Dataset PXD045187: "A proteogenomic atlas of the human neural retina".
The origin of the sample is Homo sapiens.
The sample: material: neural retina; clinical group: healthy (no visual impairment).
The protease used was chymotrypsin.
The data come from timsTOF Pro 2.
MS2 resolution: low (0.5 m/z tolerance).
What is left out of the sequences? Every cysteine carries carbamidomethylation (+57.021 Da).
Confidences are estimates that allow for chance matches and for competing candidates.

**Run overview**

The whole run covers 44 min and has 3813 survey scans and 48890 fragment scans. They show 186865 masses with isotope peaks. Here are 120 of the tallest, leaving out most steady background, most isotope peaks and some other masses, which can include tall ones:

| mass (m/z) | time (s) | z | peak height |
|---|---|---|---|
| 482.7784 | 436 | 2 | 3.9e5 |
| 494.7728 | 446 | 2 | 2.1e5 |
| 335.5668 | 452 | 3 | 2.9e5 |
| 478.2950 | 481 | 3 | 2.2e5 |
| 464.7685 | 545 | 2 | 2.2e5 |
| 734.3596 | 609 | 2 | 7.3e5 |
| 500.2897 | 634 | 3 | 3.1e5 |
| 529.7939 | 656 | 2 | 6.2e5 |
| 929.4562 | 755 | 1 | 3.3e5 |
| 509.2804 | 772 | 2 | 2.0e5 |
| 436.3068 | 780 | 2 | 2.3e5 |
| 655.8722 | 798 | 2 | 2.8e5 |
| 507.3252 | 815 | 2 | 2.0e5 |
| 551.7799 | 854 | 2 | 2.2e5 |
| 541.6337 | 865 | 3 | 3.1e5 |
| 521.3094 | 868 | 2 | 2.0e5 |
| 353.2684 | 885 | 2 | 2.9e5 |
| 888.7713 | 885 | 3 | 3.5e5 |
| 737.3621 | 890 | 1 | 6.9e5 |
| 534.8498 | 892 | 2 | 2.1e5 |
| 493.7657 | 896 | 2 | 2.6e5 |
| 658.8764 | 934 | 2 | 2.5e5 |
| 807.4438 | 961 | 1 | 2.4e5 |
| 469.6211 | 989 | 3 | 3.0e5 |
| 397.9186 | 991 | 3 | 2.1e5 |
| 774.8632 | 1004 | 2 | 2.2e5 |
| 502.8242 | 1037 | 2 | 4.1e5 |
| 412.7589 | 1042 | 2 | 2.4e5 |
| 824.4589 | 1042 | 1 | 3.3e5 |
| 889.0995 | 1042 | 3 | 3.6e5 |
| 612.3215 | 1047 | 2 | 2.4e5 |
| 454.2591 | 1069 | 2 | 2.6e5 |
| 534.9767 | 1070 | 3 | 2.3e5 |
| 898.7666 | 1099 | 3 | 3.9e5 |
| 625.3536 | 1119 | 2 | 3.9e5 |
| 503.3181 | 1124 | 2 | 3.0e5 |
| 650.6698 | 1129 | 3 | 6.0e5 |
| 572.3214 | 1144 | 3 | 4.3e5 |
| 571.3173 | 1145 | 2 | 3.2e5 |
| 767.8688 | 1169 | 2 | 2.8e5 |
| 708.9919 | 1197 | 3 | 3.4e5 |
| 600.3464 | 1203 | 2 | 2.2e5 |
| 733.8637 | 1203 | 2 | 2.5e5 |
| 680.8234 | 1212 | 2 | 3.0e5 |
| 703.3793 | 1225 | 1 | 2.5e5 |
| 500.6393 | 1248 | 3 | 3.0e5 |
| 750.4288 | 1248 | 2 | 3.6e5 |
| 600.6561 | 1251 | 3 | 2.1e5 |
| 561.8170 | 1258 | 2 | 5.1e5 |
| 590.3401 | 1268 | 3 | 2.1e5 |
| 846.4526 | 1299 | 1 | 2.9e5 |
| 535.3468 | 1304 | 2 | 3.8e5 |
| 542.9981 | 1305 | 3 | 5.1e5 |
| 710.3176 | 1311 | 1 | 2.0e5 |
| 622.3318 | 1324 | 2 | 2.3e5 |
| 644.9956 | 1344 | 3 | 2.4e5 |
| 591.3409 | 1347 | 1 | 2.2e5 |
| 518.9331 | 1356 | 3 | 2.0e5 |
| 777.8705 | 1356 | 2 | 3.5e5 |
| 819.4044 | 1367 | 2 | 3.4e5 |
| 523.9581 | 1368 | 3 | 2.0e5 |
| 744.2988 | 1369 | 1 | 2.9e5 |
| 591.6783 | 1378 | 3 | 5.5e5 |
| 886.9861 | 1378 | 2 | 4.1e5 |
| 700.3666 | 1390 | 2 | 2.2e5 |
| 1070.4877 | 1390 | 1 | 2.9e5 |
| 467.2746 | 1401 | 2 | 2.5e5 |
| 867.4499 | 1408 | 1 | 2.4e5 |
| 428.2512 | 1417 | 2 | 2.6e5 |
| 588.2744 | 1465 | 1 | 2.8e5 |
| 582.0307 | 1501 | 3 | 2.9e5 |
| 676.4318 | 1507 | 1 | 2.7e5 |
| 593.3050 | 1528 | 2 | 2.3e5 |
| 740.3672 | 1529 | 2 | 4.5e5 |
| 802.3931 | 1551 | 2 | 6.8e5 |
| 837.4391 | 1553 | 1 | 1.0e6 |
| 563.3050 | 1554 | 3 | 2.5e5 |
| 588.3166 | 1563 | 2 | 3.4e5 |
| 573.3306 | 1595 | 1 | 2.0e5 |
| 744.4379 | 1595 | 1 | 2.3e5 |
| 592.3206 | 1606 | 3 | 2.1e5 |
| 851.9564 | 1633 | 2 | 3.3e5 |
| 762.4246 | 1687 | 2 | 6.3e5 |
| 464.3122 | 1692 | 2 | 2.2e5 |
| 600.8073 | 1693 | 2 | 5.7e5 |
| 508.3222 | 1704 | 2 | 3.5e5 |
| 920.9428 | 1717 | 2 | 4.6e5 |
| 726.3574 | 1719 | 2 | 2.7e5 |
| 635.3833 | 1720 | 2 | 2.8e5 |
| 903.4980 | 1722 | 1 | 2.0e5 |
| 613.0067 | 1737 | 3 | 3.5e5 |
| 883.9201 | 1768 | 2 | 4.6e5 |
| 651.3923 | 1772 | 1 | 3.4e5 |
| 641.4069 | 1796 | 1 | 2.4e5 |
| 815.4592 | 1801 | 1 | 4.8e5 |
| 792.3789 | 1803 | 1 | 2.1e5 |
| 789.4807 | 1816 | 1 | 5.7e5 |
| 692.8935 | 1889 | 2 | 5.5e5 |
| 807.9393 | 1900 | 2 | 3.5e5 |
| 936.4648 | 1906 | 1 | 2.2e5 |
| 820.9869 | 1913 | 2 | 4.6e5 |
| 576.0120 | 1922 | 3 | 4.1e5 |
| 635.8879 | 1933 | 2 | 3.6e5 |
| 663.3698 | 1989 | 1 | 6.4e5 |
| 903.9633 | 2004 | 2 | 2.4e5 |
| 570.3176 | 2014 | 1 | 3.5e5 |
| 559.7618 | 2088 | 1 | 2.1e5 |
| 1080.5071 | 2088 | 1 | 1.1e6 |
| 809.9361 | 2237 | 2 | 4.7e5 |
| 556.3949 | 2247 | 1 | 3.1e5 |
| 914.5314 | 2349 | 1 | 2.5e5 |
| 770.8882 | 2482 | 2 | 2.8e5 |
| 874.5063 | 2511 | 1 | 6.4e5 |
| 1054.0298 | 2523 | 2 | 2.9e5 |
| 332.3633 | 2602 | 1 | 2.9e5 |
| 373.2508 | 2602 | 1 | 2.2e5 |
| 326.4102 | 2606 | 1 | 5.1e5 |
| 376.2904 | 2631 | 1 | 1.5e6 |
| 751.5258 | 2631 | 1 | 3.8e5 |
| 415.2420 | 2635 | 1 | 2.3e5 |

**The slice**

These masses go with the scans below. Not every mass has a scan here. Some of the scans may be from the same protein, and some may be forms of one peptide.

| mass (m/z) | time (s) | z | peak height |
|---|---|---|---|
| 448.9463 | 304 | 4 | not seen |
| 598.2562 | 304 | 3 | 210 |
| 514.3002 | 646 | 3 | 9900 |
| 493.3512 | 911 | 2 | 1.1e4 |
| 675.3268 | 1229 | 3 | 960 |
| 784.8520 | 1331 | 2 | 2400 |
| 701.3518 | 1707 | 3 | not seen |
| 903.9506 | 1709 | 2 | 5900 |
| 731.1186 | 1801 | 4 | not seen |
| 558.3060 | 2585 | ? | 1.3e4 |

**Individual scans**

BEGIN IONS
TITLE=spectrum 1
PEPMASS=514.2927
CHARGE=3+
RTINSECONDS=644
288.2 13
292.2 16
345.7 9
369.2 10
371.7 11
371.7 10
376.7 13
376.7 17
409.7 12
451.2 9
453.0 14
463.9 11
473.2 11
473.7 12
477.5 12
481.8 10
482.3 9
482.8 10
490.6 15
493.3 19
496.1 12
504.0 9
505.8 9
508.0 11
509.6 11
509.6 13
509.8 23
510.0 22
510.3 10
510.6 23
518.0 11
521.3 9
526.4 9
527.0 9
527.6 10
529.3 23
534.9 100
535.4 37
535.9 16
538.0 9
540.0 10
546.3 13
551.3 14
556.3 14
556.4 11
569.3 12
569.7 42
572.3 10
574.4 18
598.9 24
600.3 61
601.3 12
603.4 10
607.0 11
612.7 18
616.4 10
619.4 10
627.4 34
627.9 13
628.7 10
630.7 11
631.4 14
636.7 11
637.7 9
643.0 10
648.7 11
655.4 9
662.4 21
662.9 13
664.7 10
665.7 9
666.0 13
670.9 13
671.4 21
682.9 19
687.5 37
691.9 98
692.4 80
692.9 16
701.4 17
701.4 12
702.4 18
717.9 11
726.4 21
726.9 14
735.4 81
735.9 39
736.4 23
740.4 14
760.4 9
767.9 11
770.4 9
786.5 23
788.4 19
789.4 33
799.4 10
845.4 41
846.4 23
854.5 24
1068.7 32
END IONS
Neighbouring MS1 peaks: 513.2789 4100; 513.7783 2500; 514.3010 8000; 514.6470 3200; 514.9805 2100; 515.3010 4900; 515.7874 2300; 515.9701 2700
Ranked matches: {"ASEGQPGKVIEVKAK": 0.99}
Protein: Ester hydrolase C11orf54 (C11orf54, Q9H0W9)
Matched peaks: y10 2+ = 534.9, y13 2+ = 691.9, y14 2+ = 735.4, y6 = 687.5, y12 2+ = 627.4, y10 = 1068.7, b9 = 854.5, y7 = 786.5, b13 2+ = 662.4, y5 = 574.4, y5-H2O = 556.3, b3 = 288.2, b5 = 473.2

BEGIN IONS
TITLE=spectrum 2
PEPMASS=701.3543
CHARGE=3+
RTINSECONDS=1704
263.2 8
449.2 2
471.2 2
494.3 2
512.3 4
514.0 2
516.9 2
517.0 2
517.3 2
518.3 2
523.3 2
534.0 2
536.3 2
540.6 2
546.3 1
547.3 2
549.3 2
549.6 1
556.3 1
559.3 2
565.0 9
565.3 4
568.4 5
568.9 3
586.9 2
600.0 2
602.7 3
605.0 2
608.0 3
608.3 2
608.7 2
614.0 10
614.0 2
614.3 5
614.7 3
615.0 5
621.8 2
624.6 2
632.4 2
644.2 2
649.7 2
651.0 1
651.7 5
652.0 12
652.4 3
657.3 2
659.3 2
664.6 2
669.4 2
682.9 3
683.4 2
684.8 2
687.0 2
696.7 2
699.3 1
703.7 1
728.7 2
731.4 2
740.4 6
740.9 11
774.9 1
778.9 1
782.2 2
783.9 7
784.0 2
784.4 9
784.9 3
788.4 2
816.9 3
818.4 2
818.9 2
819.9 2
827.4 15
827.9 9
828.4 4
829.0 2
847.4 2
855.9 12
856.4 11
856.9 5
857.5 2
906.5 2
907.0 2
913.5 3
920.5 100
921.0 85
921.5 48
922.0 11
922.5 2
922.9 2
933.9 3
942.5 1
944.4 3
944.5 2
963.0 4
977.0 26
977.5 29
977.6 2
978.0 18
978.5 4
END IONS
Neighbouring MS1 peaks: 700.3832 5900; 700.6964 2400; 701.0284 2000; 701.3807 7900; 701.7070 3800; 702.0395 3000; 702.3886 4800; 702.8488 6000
Ranked matches: {"ARGLEPERIIGATDSSGELM": 0.99}
Protein: Chromobox protein homolog 1 (CBX1, P83916)
Matched peaks: b18 2+ = 920.5, b19 2+ = 977.5, b16 2+ = 827.4, b19 3+ = 652.0, b17 2+ = 855.9, b18 3+ = 614.0, y2 = 263.2, b15 2+ = 783.9, b10 2+ = 568.4, b13 2+ = 682.9, y4 = 449.2, y5 = 536.3, y5-H2O = 518.3

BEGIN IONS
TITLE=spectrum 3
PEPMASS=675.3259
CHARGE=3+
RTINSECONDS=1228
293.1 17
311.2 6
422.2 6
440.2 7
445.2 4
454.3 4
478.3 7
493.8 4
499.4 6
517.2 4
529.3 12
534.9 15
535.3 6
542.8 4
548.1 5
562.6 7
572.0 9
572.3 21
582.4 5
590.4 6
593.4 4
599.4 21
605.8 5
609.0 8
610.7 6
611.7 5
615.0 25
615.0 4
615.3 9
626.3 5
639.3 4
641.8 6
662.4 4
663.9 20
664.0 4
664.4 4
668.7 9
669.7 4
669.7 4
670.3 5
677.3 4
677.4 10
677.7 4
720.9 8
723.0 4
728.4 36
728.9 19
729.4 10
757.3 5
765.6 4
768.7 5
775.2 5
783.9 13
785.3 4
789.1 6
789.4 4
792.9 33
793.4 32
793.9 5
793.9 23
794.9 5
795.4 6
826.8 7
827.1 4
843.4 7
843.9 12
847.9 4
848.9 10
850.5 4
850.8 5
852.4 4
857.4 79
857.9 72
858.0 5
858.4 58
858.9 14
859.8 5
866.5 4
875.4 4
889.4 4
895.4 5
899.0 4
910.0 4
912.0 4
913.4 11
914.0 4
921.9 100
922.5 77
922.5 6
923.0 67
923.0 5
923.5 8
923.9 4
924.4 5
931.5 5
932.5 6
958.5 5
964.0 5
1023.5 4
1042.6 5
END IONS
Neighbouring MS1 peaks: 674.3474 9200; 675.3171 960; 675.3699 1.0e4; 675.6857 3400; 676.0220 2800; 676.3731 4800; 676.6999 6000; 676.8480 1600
Ranked matches: {"NKKKVEEVLEEEEEEY": 0.99}
Protein: Chromobox protein homolog 1 (CBX1, P83916)
Matched peaks: b15 2+ = 921.9, b14 2+ = 857.4, b12 2+ = 728.4, b13 2+ = 792.9, b15 3+ = 615.0, b10 2+ = 599.4, b14 3+ = 572.3, b11 2+ = 663.9, y2-H2O = 293.1, b9 2+ = 534.9, b13-H2O 2+ = 783.9, b13 3+ = 529.3, y3 = 440.2, b4 = 499.4, y2 = 311.2

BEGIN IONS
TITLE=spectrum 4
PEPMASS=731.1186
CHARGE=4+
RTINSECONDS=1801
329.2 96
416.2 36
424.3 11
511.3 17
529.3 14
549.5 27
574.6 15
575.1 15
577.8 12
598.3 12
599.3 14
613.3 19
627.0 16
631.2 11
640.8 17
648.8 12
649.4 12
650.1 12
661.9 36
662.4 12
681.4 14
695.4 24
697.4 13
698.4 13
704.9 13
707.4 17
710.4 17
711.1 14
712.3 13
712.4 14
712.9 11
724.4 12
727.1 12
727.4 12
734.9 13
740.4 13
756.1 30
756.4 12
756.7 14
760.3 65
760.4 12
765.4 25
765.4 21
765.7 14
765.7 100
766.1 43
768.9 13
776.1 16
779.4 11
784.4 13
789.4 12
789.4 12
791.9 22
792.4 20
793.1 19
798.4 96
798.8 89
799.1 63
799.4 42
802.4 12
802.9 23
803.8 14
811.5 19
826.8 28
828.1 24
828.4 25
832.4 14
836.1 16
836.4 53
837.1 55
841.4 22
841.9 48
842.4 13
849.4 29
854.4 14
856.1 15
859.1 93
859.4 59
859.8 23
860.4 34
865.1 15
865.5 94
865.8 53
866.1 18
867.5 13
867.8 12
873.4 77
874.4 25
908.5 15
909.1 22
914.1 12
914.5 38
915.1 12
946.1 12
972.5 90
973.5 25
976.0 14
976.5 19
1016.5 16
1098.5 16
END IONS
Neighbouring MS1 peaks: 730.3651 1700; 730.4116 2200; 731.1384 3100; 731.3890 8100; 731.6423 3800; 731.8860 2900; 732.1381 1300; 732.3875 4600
Ranked matches: {"KNSDEADLVPAKEANVKCPQVVISFY": 0.99}
Protein: Chromobox protein homolog 1 (CBX1, P83916)
Matched peaks: b21 3+ = 765.7, y2 = 329.2, b22 3+ = 798.4, b9 = 972.5, b8 = 873.4, b7 = 760.3, b23 3+ = 836.4, b25 3+ = 914.5, y3 = 416.2, b9 iso1 = 973.5, b8 iso1 = 874.4, b15 2+ = 791.9, b16 2+ = 841.4, y4-H2O = 511.3, y4 = 529.3, b14 2+ = 734.9, y6 = 727.4

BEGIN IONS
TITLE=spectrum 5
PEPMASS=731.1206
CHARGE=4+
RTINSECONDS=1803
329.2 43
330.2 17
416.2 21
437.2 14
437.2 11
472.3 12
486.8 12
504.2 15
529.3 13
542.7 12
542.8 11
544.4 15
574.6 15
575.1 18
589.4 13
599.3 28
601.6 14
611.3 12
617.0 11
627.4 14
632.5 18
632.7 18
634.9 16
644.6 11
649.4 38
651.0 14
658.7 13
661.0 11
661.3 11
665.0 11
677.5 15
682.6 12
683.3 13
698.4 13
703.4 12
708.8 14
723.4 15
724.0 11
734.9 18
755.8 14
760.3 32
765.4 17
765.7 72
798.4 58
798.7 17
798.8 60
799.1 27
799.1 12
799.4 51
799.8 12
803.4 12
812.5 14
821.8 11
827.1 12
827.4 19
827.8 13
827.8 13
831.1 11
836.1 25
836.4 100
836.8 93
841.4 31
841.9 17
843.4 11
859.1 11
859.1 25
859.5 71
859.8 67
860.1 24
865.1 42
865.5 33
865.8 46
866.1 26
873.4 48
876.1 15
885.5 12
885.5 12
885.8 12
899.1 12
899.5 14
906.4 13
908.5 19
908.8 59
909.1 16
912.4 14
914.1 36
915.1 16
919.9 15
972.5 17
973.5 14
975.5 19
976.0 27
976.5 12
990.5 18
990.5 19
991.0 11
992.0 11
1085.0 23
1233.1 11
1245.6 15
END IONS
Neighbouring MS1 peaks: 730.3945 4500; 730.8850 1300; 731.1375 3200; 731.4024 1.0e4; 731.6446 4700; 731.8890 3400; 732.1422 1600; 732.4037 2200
Same precursor as scan 4 and at about the same time. Shared peaks include that scan's b14 2+, b16 2+, b21 3+, b22 3+, b23 3+, y2, y3 and y4.
Ranked matches: {"KNSDEADLVPAKEANVKCPQVVISFY": 0.99}
Protein: Chromobox protein homolog 1 (CBX1, P83916)
Matched peaks: b23 3+ = 836.4, b21 3+ = 765.7, b22 3+ = 798.8, b8 = 873.4, y2 = 329.2, y23 3+ or b24 3+ = 865.1, b7 = 760.3, b16 2+ = 841.4, y3 = 416.2, y14 2+ = 827.4, y17 2+ = 975.5, b14 2+ = 734.9, b9 = 972.5, b12 2+ = 634.9, b8 2+ = 437.2, b9 iso1 = 973.5, y4 = 529.3, b9 2+ = 486.8

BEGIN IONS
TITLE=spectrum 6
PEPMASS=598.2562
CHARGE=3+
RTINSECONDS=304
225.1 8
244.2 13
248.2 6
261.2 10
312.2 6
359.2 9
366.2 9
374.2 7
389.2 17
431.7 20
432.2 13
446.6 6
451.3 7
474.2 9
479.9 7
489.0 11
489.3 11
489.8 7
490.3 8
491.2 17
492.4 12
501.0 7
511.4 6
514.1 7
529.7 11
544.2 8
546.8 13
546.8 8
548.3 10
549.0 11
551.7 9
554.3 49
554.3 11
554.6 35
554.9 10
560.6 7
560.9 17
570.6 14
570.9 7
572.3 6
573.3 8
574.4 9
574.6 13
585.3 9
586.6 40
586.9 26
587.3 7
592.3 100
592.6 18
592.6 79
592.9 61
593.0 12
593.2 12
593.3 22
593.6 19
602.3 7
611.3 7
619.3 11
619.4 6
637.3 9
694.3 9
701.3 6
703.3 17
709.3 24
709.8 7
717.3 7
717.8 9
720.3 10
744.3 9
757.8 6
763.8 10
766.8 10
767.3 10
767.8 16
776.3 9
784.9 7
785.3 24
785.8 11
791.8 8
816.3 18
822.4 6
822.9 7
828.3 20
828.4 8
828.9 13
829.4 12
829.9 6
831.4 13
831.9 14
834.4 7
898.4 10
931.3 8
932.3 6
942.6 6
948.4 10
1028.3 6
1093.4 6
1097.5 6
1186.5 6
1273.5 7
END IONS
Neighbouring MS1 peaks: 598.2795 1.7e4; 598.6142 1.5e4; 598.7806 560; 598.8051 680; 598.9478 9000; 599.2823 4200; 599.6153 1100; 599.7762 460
Ranked matches: {"HSYPSEDDDKKDDKN": 0.99}
Protein: Chromobox protein homolog 1 (CBX1, P83916)
Matched peaks: p-H2O 3+ = 592.3, b14 3+ = 554.6, b12 2+ = 709.3, y14 2+ = 828.3, y7 2+ = 431.7, b7 = 816.3, y4 = 491.2, y12 2+ = 703.3, y9 2+ = 546.8, y2-NH3 = 244.2, y8 2+ = 489.3, y5 = 619.3, y2 = 261.2, b13 2+ = 766.8, y4-NH3 = 474.2, b2 = 225.1, b8 = 931.3, y10 2+ = 611.3, y6 2+ = 374.2, y13 2+ = 784.9, b9-H2O = 1028.3, b5 = 572.3, b6 = 701.3

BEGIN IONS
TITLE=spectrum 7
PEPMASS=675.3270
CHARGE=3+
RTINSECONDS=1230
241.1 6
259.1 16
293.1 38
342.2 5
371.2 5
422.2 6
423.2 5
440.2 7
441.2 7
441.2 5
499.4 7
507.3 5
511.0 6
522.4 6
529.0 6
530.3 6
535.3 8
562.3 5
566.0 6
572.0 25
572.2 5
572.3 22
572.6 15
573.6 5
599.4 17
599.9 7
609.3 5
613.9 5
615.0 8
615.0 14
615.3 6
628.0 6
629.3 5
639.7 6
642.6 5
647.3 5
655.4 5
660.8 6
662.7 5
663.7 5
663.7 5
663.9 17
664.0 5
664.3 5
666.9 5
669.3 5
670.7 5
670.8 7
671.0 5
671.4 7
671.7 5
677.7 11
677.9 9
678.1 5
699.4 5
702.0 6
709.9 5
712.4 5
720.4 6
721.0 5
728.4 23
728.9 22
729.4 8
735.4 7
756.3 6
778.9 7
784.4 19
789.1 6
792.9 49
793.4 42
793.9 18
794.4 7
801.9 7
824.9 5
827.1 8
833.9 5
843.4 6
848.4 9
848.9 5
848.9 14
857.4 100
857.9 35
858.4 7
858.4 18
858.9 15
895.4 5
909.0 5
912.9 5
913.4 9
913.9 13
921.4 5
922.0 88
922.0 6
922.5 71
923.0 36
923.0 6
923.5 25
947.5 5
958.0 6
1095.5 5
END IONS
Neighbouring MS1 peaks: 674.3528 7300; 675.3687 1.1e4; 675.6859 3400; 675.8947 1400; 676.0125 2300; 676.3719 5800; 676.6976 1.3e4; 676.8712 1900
Same precursor as scan 3 and at about the same time. The peaks in common include scan 3's b11 2+, b12 2+, b13 2+, b14 2+, b14 3+, b15 2+, b15 3+ and y3.
Ranked matches: {"NKKKVEEVLEEEEEEY": 0.99}
Protein: Chromobox protein homolog 1 (CBX1, P83916)
Matched peaks: b14 2+ = 857.4, b15 2+ = 922.0, b13 2+ = 792.9, y2-H2O = 293.1, b14 3+ = 572.0, b12 2+ = 728.4, b10 2+ = 599.4, b11 2+ = 663.9, b15 3+ = 615.0, b14-H2O 2+ = 848.4, b15-NH3 2+ or b15-H2O 2+ = 913.4, y6 = 827.1, y3 = 440.2, b4 = 499.4, b3 = 371.2

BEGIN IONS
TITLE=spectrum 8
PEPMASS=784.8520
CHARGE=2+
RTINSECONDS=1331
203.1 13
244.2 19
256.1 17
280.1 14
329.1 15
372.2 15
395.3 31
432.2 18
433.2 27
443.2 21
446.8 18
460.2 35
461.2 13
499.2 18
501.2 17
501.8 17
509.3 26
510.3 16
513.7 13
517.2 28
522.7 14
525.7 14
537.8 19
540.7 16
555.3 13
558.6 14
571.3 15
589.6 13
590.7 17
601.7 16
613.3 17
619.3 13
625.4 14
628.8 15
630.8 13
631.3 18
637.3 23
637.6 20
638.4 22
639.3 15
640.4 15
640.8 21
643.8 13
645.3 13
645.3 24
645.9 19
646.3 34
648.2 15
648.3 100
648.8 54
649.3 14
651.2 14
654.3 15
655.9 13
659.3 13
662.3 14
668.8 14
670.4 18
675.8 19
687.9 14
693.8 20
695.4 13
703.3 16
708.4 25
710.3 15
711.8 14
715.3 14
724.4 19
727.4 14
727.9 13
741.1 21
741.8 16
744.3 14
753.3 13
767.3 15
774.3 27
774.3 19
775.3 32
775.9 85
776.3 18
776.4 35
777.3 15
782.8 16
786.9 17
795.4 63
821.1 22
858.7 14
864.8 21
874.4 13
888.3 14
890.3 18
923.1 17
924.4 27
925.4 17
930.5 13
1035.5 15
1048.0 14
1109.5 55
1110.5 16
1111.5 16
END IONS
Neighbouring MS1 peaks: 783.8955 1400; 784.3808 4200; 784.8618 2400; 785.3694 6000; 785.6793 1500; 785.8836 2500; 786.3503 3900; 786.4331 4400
Ranked matches: {"DSAWGQESAQNTKF": 0.99}
Protein: Microfibrillar-associated protein 1 (MFAP1, P55081)
Matched peaks: y11 2+ = 648.3, p-H2O 2+ = 775.9, y7 = 795.4, y10 = 1109.5, b4 = 460.2, y3 = 395.3, b5 = 517.2, y8 = 924.4, b7 = 774.3, y4 = 509.3, y6 = 708.4, b6 = 645.3, y5 = 637.3, a4 = 432.2, b5-H2O = 499.2, y8 iso1 = 925.4, b3-H2O = 256.1, y10 iso1 = 1110.5, y9-NH3 = 1035.5, b2 = 203.1, y5-H2O = 619.3, b4 iso1 = 461.2

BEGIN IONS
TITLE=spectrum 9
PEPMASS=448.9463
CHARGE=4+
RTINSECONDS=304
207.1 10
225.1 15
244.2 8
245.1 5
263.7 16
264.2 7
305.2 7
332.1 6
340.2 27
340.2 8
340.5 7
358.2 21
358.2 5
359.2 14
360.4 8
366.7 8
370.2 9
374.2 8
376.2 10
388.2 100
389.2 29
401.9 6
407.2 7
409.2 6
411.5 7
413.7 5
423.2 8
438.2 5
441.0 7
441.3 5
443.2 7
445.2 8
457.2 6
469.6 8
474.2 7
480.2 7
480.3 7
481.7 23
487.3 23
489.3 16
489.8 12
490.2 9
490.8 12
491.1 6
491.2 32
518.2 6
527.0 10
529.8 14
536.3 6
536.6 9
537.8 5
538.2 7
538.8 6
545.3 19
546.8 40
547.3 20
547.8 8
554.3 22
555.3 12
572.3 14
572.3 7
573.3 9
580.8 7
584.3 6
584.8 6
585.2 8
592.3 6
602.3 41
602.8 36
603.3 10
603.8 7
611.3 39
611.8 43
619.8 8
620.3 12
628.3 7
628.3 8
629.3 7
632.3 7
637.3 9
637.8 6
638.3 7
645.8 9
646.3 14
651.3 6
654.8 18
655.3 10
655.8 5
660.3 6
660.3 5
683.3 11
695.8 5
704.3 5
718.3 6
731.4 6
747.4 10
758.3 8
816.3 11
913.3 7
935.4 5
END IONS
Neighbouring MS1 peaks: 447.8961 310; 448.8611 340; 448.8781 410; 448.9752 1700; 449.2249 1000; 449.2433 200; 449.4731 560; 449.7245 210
Same neutral mass as scan 6, in a different charge state and at about the same time. Recurring here: scan 6's b2, b5, b7, y4, y8 2+, y9 2+ and y10 2+.
Ranked matches: {"HSYPSEDDDKKDDKN": 0.99}
Protein: Chromobox protein homolog 1 (CBX1, P83916)
Matched peaks: b3 = 388.2, y5-NH3 or y10-H2O 2+ = 602.3, y9 2+ = 546.8, y10 2+ = 611.3, y4 = 491.2, b3 iso1 = 389.2, b5-H2O = 554.3, y3-H2O = 358.2, y11 2+ = 654.8, y8 2+ = 489.3, b2 = 225.1, b5 = 572.3, b6-H2O = 683.3, b7 = 816.3, y3 = 376.2, b2-H2O = 207.1, y6 = 747.4, b3-H2O = 370.2, y2-NH3 = 244.2, y4-NH3 = 474.2

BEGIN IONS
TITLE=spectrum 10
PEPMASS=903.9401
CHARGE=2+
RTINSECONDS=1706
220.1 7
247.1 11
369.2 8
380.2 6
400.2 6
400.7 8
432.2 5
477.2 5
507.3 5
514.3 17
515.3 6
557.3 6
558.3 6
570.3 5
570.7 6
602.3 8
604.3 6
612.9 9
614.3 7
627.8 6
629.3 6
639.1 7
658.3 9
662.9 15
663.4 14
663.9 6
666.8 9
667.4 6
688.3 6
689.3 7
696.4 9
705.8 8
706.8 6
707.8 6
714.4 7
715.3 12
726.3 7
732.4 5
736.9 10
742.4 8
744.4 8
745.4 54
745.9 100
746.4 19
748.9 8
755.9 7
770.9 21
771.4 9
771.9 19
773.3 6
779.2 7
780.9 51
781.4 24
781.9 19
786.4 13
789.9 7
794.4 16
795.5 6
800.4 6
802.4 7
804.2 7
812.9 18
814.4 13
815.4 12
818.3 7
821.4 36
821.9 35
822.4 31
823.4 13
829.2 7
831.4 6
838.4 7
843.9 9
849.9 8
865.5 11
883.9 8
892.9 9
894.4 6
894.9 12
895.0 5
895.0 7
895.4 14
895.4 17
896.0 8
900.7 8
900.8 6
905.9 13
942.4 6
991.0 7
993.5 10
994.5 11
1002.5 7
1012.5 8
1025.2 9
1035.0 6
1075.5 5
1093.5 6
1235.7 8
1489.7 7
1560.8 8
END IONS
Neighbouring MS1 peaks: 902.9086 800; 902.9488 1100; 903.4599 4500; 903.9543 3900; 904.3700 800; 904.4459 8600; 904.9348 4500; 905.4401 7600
Ranked matches: {"MDAPVSGGVGAARSGNLTF": 0.99}
Protein: 3-hydroxyisobutyrate dehydrogenase, mitochondrial (HIBADH, P31937)
Matched peaks: y16 2+ = 745.4, y17 2+ = 780.9, b18 2+ = 821.4, b17 2+ = 770.9, b5 = 514.3, y7 = 794.4, a9 = 786.4, b9 = 814.4, p-H2O 2+ = 894.9, b8 = 715.3, b2 = 247.1, y8 = 865.5, y10 = 993.5, b7 = 658.3, y17 = 1560.8, y16 = 1489.7, y18 2+ = 838.4, b11 = 942.4, b5 iso1 = 515.3, y3 = 380.2, y7 iso1 = 795.5, y11-NH3 = 1075.5, y4-NH3 = 477.2

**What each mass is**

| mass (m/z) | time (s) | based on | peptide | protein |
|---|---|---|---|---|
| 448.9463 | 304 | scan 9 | HSYPSEDDDKKDDKN | CBX1 |
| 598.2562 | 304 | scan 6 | HSYPSEDDDKKDDKN | CBX1 |
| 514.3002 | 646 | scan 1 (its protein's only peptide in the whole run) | ASEGQPGKVIEVKAK | C11orf54 (rests on one peptide) |
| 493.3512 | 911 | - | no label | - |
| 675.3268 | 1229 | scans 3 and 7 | NKKKVEEVLEEEEEEY | CBX1 |
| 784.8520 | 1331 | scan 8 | DSAWGQESAQNTKF | MFAP1 |
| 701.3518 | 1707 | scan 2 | ARGLEPERIIGATDSSGELM | CBX1 |
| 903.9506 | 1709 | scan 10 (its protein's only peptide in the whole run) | MDAPVSGGVGAARSGNLTF | HIBADH (rests on one peptide) |
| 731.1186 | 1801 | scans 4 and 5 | KNSDEADLVPAKEANVKCPQVVISFY | CBX1 |
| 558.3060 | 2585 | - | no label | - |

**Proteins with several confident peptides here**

- Scans 2, 3, 4, 5, 6, 7 and 9: 4 peptides of Chromobox protein homolog 1 (CBX1, P83916). These scans cover residues 6-21, 114-133, 139-164 and 171-185 of its 185 residues.